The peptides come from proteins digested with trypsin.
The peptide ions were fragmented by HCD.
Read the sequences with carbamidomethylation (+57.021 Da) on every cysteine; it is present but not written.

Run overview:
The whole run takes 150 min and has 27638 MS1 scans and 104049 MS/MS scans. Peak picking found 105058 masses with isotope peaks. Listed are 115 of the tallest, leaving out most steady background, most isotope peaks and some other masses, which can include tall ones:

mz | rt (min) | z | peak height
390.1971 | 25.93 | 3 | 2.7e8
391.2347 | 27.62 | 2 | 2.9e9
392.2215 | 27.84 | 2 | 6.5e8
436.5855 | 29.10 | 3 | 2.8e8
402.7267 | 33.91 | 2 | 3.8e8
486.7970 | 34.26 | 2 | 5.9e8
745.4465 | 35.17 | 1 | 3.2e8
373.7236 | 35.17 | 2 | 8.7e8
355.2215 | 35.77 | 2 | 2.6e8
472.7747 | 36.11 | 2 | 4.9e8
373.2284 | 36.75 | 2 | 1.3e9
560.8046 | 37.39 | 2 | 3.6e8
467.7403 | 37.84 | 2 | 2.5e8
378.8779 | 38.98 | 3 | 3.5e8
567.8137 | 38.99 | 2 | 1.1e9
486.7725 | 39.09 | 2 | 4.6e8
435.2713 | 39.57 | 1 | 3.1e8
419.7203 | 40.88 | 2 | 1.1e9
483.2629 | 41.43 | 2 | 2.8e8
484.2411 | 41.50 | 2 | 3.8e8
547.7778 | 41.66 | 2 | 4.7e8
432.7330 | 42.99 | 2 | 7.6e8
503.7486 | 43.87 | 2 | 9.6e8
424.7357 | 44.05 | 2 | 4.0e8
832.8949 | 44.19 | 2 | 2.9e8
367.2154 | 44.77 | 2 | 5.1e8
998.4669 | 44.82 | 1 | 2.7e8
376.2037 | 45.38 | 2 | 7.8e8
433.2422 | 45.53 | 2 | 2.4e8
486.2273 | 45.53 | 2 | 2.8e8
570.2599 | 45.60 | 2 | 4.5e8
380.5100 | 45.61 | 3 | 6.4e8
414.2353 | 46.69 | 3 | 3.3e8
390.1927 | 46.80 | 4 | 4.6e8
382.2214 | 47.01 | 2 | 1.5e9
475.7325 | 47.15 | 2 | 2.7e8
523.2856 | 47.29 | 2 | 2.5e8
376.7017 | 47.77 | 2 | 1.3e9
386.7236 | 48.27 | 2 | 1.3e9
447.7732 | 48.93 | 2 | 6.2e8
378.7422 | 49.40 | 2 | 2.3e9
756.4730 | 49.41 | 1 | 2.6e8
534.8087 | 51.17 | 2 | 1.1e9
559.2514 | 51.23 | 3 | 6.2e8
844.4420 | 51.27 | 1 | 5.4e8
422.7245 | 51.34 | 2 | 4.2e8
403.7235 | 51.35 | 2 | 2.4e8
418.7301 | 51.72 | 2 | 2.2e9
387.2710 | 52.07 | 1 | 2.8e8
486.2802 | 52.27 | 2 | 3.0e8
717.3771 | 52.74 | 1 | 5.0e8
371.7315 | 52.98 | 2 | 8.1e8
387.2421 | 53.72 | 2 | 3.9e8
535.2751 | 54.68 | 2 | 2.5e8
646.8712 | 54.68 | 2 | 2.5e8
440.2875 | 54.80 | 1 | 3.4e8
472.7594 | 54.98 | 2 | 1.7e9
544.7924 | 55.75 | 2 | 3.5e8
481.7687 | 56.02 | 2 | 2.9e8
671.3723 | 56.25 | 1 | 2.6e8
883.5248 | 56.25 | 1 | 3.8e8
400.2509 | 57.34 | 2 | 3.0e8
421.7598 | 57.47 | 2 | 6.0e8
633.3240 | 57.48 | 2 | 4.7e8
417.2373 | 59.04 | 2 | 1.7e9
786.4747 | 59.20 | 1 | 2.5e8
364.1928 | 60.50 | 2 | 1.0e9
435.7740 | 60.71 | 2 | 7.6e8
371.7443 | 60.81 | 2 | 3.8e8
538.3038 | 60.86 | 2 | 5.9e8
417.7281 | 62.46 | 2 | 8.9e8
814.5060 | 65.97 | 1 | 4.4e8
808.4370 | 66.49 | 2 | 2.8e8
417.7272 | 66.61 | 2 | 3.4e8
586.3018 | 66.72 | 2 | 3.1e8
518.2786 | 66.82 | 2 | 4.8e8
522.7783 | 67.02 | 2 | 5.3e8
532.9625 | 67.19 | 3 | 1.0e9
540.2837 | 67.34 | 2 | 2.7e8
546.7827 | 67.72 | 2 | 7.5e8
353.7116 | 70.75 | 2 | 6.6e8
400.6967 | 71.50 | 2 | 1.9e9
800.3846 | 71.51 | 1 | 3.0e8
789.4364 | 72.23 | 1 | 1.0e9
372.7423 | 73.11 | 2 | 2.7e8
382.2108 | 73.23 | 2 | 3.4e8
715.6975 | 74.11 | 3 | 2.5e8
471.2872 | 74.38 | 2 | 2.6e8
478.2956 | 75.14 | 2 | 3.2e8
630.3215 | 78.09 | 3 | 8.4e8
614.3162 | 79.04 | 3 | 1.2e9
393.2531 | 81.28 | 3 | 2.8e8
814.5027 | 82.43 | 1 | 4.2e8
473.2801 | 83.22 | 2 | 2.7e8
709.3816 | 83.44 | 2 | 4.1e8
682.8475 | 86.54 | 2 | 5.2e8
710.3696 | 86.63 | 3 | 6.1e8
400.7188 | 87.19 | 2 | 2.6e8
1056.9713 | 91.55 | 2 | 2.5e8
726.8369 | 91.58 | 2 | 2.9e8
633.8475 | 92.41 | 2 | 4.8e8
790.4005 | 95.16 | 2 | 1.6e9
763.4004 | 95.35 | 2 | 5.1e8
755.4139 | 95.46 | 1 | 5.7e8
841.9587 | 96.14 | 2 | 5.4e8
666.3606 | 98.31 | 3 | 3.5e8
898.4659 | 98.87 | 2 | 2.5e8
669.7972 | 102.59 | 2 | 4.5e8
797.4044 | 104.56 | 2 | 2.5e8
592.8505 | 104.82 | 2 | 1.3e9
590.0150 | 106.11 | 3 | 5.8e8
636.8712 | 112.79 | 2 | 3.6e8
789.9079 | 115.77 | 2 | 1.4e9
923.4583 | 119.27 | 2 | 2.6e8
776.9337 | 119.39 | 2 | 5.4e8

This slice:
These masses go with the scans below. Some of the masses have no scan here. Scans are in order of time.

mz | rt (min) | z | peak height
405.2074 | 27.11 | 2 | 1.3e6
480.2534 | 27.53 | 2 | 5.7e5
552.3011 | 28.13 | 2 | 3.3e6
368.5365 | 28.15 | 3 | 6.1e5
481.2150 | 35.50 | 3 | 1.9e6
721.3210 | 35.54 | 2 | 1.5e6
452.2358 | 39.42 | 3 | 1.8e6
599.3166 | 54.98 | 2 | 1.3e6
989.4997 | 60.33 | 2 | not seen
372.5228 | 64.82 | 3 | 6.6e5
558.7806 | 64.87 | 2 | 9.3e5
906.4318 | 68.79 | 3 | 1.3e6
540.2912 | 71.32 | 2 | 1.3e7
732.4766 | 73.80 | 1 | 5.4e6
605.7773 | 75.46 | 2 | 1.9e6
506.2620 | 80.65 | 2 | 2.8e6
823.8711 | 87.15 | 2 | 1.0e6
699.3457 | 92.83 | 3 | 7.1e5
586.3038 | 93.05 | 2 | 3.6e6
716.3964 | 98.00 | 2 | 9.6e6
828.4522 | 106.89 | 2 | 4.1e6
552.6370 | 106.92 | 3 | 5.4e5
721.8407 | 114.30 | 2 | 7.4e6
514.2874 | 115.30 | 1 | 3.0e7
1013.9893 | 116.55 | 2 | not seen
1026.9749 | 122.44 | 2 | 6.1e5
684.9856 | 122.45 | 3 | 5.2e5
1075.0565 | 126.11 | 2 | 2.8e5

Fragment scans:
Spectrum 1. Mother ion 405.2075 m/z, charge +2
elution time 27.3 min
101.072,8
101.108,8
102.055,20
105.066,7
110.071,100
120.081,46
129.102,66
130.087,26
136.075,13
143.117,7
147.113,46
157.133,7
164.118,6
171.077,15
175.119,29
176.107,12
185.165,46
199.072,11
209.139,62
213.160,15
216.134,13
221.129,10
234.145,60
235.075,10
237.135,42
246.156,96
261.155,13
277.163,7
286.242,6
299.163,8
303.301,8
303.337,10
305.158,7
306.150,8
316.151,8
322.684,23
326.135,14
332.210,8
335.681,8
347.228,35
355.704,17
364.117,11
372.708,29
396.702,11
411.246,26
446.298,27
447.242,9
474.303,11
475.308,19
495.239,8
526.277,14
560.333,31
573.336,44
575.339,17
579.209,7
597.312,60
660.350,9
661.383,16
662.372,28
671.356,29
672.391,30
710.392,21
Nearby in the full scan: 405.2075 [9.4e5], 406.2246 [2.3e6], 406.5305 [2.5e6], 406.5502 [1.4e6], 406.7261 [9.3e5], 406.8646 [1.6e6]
Assignments:
ion	m/z
imm. K	101.108
imm. E	102.055
y1-H2O	129.102
y1-NH3	130.087
y1	147.113
b2-CH4SO	171.077
y2-H2O	216.134
y2	234.145
b2	235.075
int(SEV)	316.151
y6-H2O^2	322.684
y3	347.228
b3	364.117
y4	446.298
y5	575.339
y6	662.372
Proposed peptides: {"M[+15.9949]SEVISK": "very strong"}
Looks chimeric with: VIADHVR, charge 2, m/z 405.23; its peaks: y1 175.119, b2 213.160, y3 411.246, y4 526.277, y5 597.312, y6 710.392

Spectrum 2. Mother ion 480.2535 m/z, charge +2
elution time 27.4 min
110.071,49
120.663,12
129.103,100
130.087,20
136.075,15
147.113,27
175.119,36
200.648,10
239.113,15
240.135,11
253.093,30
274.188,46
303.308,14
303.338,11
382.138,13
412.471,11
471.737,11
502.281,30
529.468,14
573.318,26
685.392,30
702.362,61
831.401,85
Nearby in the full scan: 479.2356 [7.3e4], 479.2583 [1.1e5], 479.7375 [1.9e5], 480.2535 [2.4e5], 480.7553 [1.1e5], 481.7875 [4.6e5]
Assignments:
ion	m/z
y1	175.119
b2-H2O	240.135
y2	274.188
prec-NH3^2	471.737
y4	502.281
y5	573.318
y6	702.362
y7	831.401
Proposed peptides: {"KEEAPMVR": "very strong"}

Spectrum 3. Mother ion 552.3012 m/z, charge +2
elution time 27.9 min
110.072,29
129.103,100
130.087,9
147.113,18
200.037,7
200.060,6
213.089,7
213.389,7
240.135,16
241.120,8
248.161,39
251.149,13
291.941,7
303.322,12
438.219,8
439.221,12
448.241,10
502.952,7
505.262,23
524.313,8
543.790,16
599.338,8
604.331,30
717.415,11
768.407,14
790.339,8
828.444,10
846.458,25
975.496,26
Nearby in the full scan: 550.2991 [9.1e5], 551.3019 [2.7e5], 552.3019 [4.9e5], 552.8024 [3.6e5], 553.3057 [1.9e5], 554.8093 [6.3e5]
Assignments:
ion	m/z
y1-H2O	129.103
y1-NH3	130.087
y1	147.113
b2-H2O	240.135
b2-NH3	241.120
y2	248.161
y4	448.241
y5	505.262
prec-NH3^2	543.790
b5	599.338
y6	604.331
y7	717.415
y8-H2O	828.444
y8	846.458
y9	975.496
Proposed peptides: {"KEEIVGAETK": "very strong"}

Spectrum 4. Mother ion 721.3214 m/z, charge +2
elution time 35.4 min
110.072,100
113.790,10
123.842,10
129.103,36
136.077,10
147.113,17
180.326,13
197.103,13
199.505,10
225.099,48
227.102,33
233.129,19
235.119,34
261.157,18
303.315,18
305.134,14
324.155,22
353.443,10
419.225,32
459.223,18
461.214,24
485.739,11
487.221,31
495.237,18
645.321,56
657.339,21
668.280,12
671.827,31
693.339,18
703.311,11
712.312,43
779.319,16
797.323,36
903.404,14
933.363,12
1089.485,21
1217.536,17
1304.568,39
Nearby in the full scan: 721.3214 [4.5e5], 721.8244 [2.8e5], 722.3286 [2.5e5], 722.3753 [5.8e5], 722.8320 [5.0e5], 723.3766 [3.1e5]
Assignments:
ion	m/z
imm. H	110.072
y1-H2O	129.103
y1	147.113
a2	197.103
b2	225.099
int(EP)	227.102
y2	261.157
y4	419.225
y6	645.321
b5	668.280
prec-H2O^2	712.312
b6-H2O	779.319
b6	797.323
y8	903.404
y9	1089.485
y10	1217.536
y11	1304.568
Proposed peptides: {"HSQWEEPEGTNK": "very strong"}

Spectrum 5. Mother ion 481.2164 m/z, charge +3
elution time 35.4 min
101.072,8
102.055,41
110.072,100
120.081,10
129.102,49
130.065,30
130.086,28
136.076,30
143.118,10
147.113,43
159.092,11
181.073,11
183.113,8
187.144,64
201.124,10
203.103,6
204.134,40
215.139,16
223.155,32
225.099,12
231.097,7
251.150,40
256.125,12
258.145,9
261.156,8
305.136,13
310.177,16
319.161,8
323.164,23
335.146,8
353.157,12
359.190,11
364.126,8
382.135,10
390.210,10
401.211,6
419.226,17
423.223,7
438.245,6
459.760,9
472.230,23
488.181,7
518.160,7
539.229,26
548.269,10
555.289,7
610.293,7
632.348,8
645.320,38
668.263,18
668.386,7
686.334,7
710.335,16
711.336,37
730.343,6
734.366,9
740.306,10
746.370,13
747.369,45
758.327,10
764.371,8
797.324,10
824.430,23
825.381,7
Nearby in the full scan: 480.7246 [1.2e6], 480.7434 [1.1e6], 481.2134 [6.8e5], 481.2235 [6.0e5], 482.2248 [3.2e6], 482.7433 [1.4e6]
The same neutral mass as scan 4, in a different charge state and at about the same time. The peaks in common include scan 4's b2, b6, y1, y2, y4 and y6.
Assignments:
ion	m/z
imm. Q	101.072
imm. E	102.055
imm. H	110.072
y1-H2O	129.102
y1-NH3	130.086
y1	147.113
imm. W	159.092
b2	225.099
y2	261.156
y6^2	323.164
b3-H2O	335.146
b3	353.157
y4-H2O	401.211
y4	419.226
y5	548.269
y6	645.320
b6	797.324
Proposed peptides: {"HSQWEEPEGTNK": "very strong"}

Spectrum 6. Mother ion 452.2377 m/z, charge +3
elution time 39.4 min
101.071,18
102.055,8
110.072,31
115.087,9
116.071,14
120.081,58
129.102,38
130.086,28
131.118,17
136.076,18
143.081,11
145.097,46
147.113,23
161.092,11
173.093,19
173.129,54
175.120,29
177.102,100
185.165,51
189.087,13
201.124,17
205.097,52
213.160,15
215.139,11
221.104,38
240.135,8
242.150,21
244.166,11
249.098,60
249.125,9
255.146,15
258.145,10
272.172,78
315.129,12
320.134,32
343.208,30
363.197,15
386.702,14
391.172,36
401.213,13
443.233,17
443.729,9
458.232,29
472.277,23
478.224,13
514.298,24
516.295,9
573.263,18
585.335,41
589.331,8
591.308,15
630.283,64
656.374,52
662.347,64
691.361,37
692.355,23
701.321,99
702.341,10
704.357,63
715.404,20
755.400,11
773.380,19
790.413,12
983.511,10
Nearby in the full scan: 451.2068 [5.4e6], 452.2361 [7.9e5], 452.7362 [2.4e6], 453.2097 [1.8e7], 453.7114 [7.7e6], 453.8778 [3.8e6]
Assignments:
ion	m/z
imm. Q	101.071
imm. E	102.055
imm. H	110.072
y1-H2O	129.102
y1-NH3	130.086
a2	145.097
y1	147.113
b2	173.093
y4-NH3	472.277
y6	755.400
y8	983.511
Proposed peptides: {"TAAQDIHETQLK": "strong"}

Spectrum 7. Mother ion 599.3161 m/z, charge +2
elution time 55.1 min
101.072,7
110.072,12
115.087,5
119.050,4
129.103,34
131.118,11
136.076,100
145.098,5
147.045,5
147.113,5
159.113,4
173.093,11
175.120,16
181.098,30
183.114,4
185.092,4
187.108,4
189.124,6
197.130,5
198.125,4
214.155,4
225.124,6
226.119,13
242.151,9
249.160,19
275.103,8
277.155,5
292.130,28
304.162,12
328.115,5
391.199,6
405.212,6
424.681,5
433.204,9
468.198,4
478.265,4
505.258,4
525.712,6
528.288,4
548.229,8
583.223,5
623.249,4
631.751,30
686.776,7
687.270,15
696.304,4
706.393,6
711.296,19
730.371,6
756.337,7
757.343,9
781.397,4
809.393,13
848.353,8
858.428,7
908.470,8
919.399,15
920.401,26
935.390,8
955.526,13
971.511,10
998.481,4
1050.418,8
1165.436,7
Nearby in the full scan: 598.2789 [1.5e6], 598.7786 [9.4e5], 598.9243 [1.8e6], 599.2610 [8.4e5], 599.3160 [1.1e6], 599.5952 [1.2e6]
Assignments:
ion	m/z
a2	101.072
imm. H	110.072
y2	189.124
b11^2	505.258
b8	696.304
a9	781.397
b9	809.393
b10	908.470
Proposed peptides: {"GATGHSQGLVTAV": "moderate"}

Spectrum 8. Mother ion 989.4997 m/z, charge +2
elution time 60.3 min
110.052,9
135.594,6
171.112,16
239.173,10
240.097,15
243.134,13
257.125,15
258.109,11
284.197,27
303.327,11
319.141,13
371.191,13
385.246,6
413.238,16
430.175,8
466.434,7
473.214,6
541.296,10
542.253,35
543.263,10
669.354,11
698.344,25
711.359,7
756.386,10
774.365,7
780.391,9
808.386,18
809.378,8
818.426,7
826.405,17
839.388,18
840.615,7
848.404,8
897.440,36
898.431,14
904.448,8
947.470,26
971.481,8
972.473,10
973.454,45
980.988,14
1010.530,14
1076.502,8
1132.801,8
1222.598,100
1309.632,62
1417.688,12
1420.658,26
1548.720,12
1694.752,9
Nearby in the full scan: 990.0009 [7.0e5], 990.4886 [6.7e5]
Assignments: no ion series assigned
Proposed peptides: unknown

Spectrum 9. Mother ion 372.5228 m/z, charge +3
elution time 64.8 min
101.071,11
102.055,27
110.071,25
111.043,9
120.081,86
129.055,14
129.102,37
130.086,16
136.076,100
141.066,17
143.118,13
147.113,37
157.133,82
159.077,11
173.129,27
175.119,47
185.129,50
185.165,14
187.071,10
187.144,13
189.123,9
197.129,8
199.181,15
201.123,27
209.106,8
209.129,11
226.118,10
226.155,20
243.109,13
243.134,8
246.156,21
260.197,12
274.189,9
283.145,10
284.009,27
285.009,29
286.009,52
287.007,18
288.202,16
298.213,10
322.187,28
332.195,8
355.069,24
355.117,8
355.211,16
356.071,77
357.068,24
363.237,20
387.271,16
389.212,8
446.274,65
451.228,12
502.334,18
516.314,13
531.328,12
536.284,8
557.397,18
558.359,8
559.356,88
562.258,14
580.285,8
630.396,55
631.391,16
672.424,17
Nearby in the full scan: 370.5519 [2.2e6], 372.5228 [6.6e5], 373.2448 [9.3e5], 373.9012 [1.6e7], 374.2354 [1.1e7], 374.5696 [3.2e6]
Assignments:
ion	m/z
imm. E	102.055
imm. F	120.081
imm. Y	136.076
y1	175.119
b2-NH3	209.129
y3^2	226.118
b2	226.155
y2	322.187
b3-H2O	355.211
y3	451.228
b4	536.284
y4-H2O	562.258
Proposed peptides: {"KPFYEEFR": "strong"}

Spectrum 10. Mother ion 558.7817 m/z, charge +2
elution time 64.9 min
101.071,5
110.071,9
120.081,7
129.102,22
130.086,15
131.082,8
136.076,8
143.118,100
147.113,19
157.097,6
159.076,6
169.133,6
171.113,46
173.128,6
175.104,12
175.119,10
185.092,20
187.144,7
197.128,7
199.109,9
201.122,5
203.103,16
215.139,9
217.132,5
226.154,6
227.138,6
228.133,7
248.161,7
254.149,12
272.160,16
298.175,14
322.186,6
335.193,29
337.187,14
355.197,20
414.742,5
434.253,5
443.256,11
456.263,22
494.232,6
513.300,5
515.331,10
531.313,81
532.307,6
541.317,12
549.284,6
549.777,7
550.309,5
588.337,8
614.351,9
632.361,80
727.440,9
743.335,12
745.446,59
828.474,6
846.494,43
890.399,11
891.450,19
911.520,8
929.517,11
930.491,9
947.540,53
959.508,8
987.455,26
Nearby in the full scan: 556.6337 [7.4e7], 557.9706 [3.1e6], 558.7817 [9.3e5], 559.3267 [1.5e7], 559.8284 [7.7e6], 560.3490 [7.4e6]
Assignments:
ion	m/z
imm. F	120.081
imm. Y	136.076
y1	175.119
b2	226.154
y2	322.186
y7^2	494.232
y5	743.335
y6	890.399
y7	987.455
Proposed peptides: {"KPFYEEFR isolated at M+1": "moderate"}

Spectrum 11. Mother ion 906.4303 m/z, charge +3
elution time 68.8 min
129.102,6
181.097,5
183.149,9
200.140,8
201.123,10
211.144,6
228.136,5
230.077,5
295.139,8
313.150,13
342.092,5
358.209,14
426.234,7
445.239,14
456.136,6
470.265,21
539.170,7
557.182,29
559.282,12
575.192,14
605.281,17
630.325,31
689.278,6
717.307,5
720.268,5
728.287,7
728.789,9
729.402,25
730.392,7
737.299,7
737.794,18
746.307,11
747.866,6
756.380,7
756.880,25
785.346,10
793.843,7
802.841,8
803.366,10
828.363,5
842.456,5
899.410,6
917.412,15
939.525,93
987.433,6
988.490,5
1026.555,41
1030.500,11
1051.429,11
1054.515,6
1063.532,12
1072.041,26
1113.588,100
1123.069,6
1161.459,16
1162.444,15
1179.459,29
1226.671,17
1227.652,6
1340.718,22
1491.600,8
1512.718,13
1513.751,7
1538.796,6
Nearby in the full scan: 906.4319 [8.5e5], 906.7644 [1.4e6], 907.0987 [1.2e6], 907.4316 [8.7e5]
Assignments:
ion	m/z
y1-H2O	129.102
int(PI-CO)	183.149
int(NI-CO)	200.140
int(IS)	201.123
int(PI)	211.144
int(NI)	228.136
int(DN)	230.077
int(NTP-H2O)	295.139
int(NTP)	313.150
b3-H2O	342.092
y3	358.209
int(PTNI)	426.234
y4	445.239
b4-H2O	456.136
y9^2	470.265
b5-H2O	557.182
y5	559.282
b5	575.192
y6	630.325
b14^2	689.278
y7	729.402
b15-H2O^2	737.299
b15-NH3^2	737.794
b15^2	746.307
b16-H2O^2	793.843
b16^2	802.841
y9	939.525
y10	1026.555
y22-NH3^2	1063.532
y22^2	1072.041
y11	1113.588
b12-H2O	1161.459
b12-NH3	1162.444
b12	1179.459
y12	1226.671
y13	1340.718
b15	1491.600
y15	1538.796
Proposed peptides: {"EDDNTPAGHAGNPTNISSPIVANSPNK": "strong"}

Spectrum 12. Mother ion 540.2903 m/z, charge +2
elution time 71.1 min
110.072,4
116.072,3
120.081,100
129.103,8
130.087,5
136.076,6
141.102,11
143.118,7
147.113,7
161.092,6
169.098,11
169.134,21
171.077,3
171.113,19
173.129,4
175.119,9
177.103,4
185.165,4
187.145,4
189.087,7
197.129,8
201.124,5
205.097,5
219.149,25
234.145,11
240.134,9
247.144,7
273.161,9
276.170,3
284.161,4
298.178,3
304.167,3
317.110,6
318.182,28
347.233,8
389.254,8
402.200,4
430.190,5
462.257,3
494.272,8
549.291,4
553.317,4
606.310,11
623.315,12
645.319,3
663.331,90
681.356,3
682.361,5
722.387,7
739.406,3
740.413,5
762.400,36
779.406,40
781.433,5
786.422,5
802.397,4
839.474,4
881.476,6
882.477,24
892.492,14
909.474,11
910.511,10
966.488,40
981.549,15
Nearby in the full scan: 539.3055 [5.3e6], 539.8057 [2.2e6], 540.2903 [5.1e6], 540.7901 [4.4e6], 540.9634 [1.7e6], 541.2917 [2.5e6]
Assignments:
ion	m/z
imm. F	120.081
y1-H2O	129.103
y1-NH3	130.087
a2	143.118
y1	147.113
b2	171.113
int(LS-CO)	173.129
int(GF-CO)	177.103
int(LS)	201.124
int(GF)	205.097
int(FV-CO)	219.149
y2	234.145
int(FV)	247.144
int(GFV)	304.167
int(GGSD)	317.110
b3	318.182
y3	347.233
y4	462.257
y5	549.291
y6	606.310
y7-H2O	645.319
y7	663.331
y8	762.400
y9	909.474
y10	966.488
Proposed peptides: {"IGFVGGSDLSK": "very strong"}

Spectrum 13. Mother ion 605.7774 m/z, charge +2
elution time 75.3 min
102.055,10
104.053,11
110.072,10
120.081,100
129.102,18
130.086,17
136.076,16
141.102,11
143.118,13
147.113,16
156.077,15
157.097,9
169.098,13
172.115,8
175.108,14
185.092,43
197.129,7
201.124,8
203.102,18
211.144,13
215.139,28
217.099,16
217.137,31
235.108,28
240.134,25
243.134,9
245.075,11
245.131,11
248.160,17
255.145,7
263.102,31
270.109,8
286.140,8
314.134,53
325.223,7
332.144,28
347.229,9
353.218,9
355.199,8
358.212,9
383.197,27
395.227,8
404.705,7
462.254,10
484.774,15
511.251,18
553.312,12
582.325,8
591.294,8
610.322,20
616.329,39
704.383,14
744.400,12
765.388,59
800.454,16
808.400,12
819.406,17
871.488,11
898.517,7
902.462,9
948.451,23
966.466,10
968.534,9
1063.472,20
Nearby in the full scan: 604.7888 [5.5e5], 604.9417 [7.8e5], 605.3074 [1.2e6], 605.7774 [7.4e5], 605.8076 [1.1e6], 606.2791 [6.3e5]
Assignments:
ion	m/z
imm. E	102.055
imm. F	120.081
y1-H2O	129.102
y1-NH3	130.086
y1	147.113
a2	235.108
y2	248.160
b2	263.102
y3	347.229
y4	462.254
y5	591.294
y6	704.383
y7	819.406
y8	948.451
y9	1063.472
Proposed peptides: {"FDEDLEDVTK": "very strong"}

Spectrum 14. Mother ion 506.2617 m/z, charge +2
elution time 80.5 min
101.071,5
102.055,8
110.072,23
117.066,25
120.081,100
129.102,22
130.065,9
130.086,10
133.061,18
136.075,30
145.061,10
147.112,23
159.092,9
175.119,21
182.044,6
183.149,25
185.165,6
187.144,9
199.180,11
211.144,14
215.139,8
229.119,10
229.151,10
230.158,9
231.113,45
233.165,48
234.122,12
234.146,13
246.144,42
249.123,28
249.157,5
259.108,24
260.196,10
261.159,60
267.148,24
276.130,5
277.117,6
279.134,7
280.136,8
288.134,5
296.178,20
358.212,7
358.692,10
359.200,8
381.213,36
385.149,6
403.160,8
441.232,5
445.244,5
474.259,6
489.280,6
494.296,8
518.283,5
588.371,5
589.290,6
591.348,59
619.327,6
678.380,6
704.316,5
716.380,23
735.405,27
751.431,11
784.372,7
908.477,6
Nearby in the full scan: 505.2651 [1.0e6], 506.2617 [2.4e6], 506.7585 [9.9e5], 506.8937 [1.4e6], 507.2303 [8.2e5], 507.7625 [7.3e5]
Assignments:
ion	m/z
a1	102.055
imm. F	120.081
y1-H2O	129.102
y1-NH3	130.086
y1	147.112
y2	234.146
a2	249.123
b2-H2O	259.108
b2	277.117
y5^2	296.178
int(PIF)	358.212
y7-H2O^2	359.200
y3	381.213
b4-H2O	403.160
int(SPIF)	445.244
y4	494.296
y5	591.348
y6	678.380
y7	735.405
Proposed peptides: {"EFGSPIFSK": "very strong"}

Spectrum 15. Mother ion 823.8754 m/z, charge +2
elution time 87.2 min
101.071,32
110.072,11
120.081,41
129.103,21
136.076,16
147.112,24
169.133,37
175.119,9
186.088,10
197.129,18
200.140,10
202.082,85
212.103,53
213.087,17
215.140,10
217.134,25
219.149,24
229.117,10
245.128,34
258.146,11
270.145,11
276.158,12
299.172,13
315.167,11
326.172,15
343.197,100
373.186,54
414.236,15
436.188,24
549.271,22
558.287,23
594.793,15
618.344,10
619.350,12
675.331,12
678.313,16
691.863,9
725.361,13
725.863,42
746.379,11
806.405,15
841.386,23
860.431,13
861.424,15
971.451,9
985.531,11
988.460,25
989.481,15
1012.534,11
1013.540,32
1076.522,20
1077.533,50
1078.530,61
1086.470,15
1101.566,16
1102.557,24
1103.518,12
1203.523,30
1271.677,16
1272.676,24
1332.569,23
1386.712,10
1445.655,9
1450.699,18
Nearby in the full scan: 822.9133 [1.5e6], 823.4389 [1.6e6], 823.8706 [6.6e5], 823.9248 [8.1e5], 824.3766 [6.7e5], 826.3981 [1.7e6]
Assignments:
ion	m/z
imm. F	120.081
y1-H2O	129.103
imm. Y	136.076
y1	147.112
b2	202.082
y2-H2O	258.146
y2	276.158
b3	315.167
y3	436.188
y4	549.271
y5	678.313
y6	841.386
y7	988.460
y9	1203.523
y10	1332.569
y11	1445.655
Proposed peptides: {"SNIETNFYELCEK": "very strong"}

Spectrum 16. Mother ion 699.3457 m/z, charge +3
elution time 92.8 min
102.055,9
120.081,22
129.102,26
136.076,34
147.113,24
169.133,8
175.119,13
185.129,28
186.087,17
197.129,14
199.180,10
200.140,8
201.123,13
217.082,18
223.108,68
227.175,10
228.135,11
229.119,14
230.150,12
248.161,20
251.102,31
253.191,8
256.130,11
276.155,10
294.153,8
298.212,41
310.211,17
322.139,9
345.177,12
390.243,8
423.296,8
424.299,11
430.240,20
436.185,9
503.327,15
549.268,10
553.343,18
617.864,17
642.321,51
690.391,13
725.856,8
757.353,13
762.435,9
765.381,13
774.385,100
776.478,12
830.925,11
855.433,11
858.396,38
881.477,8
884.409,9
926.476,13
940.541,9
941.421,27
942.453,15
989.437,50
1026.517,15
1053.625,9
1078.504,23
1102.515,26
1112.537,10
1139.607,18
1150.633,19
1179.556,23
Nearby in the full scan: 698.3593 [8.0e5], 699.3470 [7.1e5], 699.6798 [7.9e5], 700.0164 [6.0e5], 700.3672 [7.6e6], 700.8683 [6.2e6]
Assignments:
ion	m/z
imm. F	120.081
imm. Y	136.076
y1	175.119
a2	223.108
b2	251.102
int(PGT)	256.130
b3	322.139
int(SASV)	345.177
b4	436.185
b5	549.268
y14^2	725.856
y15-H2O^2	765.381
y15^2	774.385
y16^2	830.925
y10	1078.504
y11	1179.556
Proposed peptides: {"SYANLPGTITHGMFSSASVR": "strong"}

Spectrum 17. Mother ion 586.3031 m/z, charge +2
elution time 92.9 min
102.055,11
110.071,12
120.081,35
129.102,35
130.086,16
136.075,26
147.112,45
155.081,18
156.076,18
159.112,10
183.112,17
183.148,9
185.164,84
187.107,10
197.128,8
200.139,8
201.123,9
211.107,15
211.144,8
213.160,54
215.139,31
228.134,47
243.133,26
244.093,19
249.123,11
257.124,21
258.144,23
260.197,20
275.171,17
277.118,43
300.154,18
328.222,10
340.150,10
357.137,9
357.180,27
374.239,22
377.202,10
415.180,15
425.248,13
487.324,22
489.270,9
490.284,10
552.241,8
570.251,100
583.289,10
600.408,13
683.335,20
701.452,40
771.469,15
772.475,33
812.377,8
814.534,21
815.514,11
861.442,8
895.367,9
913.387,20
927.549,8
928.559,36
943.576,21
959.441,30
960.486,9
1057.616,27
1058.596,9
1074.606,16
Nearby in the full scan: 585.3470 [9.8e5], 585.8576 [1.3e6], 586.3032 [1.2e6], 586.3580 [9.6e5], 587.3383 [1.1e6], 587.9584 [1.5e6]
Assignments:
ion	m/z
imm. E	102.055
imm. H	110.071
imm. F	120.081
y1	156.076
a2	185.164
b2	213.160
y2	257.124
int(PSET)	415.180
b4	489.270
y5-H2O	552.241
y5	570.251
y6	683.335
y7	812.377
y8	959.441
Proposed peptides: {"IVFEIPSETH": "very strong"}

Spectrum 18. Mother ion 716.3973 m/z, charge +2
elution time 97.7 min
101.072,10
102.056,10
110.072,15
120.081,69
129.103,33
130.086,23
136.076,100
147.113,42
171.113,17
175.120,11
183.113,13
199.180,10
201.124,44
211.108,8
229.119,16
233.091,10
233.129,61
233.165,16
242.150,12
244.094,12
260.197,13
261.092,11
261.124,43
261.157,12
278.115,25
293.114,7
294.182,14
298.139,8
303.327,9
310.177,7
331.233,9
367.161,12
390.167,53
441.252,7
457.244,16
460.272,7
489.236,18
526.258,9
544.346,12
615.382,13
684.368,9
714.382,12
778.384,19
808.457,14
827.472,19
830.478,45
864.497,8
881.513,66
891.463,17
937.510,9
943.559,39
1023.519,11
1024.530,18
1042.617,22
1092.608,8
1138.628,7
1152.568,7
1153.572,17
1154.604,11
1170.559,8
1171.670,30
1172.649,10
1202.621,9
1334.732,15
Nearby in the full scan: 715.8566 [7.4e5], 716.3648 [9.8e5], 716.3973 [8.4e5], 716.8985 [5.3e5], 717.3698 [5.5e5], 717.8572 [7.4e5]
Assignments:
ion	m/z
imm. Q	101.072
imm. E	102.056
y1-H2O	129.103
y1-NH3	130.086
imm. Y	136.076
y1	147.113
int(LS-H2O)	183.113
int(LS)	201.124
int(EV-H2O)	211.108
int(EV)	229.119
a2	233.129
y2	260.197
b2	261.124
int(YE)	293.114
b3	390.167
b4	489.236
y5	544.346
y6	615.382
y8	830.478
y9	943.559
y10	1042.617
y11	1171.670
y12	1334.732
Proposed peptides: {"PYEVLSQAGNLLK": "very strong"}

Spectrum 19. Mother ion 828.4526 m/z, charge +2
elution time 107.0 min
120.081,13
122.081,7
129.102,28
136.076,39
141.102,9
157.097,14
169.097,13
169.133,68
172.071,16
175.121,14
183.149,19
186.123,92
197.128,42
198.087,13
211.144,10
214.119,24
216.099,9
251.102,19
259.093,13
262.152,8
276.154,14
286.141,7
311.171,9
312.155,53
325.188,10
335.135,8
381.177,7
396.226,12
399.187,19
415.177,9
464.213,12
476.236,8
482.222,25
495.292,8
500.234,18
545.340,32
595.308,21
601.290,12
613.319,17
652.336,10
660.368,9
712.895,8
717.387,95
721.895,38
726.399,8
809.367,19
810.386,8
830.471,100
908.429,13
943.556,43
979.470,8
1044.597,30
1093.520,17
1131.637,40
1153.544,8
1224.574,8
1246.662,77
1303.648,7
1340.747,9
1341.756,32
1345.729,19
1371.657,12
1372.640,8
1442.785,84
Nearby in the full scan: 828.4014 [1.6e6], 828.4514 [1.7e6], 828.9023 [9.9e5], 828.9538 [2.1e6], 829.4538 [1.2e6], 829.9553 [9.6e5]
Assignments:
ion	m/z
int(VP-CO)	169.133
y1	175.121
a2	186.123
int(VP)	197.128
b2	214.119
y2	262.152
int(LGD)	286.141
b3	311.171
int(PVD)	312.155
int(PVDS)	399.187
int(PVDST)	500.234
y5	545.340
int(PVDSTI)	613.319
y6	660.368
y14-H2O^2	712.895
y7	717.387
y14^2	721.895
y8	830.471
y9	943.556
y10	1044.597
y11	1131.637
y12	1246.662
y13	1345.729
y14	1442.785
Proposed peptides: {"NVPVDSTILGDVALSR": "very strong"}

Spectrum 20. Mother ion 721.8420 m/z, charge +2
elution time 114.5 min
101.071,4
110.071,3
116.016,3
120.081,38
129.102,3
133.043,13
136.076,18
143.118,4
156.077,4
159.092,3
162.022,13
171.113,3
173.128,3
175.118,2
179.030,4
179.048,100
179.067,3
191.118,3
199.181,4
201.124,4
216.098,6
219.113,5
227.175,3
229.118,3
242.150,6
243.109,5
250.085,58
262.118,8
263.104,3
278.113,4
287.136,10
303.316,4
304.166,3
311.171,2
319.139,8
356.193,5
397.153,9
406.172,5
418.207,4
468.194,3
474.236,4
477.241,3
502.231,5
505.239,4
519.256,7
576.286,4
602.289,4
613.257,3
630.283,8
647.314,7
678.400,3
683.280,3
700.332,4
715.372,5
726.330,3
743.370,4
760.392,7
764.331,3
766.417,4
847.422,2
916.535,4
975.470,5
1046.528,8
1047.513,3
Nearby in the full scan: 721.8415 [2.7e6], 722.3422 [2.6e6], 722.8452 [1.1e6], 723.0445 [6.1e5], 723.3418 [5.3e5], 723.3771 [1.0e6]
Assignments:
ion	m/z
a2	101.071
imm. F	120.081
imm. C(cam)	133.043
imm. Y	136.076
int(GL-CO)	143.118
int(GL)	171.113
int(IS-CO)	173.128
y1	179.048
int(AF-CO)	191.118
int(IS)	201.124
int(SQ)	216.098
int(AF)	219.113
b3	242.150
int(NQ)	243.109
y2	250.085
int(YN)	278.113
int(SQA)	287.136
int(NQI)	356.193
y3	397.153
int(YNQ)	406.172
int(QAFA)	418.207
y4	468.194
b5-NH3	502.231
b5	519.256
b6-NH3	630.283
b6	647.314
y6	683.280
b7-NH3	743.370
b7	760.392
b8	847.422
b10	1046.528
Proposed peptides: {"AGLYNQISQAFAC": "very strong"}

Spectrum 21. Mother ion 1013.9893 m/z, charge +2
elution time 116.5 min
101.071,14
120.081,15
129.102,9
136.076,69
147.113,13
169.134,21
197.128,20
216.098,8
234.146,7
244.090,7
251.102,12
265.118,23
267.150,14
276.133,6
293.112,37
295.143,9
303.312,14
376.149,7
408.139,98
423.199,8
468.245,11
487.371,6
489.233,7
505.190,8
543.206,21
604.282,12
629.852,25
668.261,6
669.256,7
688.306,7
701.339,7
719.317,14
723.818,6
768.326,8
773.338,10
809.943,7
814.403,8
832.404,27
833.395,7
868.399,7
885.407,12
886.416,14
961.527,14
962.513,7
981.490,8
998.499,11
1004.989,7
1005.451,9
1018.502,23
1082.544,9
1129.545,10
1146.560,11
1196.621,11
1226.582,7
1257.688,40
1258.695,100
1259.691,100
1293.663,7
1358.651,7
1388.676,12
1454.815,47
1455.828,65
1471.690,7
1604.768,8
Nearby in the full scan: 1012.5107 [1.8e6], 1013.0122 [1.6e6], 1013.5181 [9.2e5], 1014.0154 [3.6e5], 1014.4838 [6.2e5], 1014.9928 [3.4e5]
Assignments:
ion	m/z
imm. Q	101.071
imm. F	120.081
y1-H2O	129.102
y1	147.113
a2	267.150
b2	295.143
b3	423.199
y5	604.282
y6	719.317
b6	768.326
y7-H2O	814.403
y7	832.404
prec-H2O^2	1004.989
prec-NH3^2	1005.451
y9	1018.502
y10-NH3	1129.545
y10	1146.560
y12	1388.676
y14	1604.768
Proposed peptides: {"FFQSEEIQSVLDNDLDK": "very strong"}

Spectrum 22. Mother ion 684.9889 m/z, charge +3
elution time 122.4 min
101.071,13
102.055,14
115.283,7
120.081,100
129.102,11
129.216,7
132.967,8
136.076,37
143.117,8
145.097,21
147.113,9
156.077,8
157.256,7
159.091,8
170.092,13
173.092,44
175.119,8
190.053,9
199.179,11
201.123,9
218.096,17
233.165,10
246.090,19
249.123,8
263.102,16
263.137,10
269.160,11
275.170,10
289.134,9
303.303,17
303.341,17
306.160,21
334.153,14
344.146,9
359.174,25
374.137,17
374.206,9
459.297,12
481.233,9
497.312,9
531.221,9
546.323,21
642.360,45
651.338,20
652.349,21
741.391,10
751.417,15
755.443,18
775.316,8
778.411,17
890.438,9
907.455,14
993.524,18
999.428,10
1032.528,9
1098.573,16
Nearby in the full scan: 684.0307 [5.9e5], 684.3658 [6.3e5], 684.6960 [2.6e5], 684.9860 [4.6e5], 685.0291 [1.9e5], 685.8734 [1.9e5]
Assignments:
ion	m/z
imm. Q	101.071
imm. E	102.055
imm. F	120.081
y1-H2O	129.102
imm. Y	136.076
y1	147.113
y2	275.170
y4	459.297
int(CEQL)	531.221
y5	546.323
y7	778.411
y8-NH3	890.438
y8	907.455
b8	999.428
Proposed peptides: {"FGYTCEQLFETMSALQK": "strong"}

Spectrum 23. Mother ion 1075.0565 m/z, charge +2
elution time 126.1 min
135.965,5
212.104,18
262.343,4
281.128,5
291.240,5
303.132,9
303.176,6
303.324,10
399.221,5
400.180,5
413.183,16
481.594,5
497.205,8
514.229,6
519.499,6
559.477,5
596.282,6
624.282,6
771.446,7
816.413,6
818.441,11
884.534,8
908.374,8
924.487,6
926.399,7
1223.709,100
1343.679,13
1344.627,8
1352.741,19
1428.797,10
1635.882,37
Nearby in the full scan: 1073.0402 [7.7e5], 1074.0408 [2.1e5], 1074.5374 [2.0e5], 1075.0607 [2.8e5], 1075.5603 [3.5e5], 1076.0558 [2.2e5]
Assignments:
ion	m/z
int(NP)	212.104
b3	303.132
y2	303.176
b4	400.180
int(PWE)	413.183
b5-NH3	497.205
b5	514.229
y6	771.446
y13^2	818.441
y7	884.534
b8-H2O	908.374
b8	926.399
y10	1223.709
y11	1352.741
y13	1635.882
Proposed peptides: {"TSNPNPWEPELLNQLIQR": "strong"}

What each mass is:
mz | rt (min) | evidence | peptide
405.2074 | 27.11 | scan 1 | M[+15.9949]SEVISK
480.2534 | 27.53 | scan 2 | KEEAPMVR
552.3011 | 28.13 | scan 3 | KEEIVGAETK
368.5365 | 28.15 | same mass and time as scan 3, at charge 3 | KEEIVGAETK
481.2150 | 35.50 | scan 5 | HSQWEEPEGTNK
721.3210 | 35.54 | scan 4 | HSQWEEPEGTNK
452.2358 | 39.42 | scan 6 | TAAQDIHETQLK
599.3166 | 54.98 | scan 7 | GATGHSQGLVTAV (uncertain)
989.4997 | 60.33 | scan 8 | unlabelled
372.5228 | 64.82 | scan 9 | KPFYEEFR
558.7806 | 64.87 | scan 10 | KPFYEEFR isolated at M+1 (uncertain)
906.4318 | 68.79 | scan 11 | EDDNTPAGHAGNPTNISSPIVANSPNK
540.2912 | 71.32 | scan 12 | IGFVGGSDLSK
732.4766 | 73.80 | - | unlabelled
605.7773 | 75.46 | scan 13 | FDEDLEDVTK
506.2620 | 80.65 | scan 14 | EFGSPIFSK
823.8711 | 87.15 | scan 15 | SNIETNFYELCEK
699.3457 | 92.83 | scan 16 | SYANLPGTITHGMFSSASVR
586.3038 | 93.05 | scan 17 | IVFEIPSETH
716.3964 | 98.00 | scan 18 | PYEVLSQAGNLLK
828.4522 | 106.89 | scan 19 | NVPVDSTILGDVALSR
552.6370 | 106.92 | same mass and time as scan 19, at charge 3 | NVPVDSTILGDVALSR
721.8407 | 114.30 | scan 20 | AGLYNQISQAFAC
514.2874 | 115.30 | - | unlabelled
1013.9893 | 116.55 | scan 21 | FFQSEEIQSVLDNDLDK
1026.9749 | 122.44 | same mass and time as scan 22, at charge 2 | FGYTCEQLFETMSALQK
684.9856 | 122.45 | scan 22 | FGYTCEQLFETMSALQK
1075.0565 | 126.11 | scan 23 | TSNPNPWEPELLNQLIQR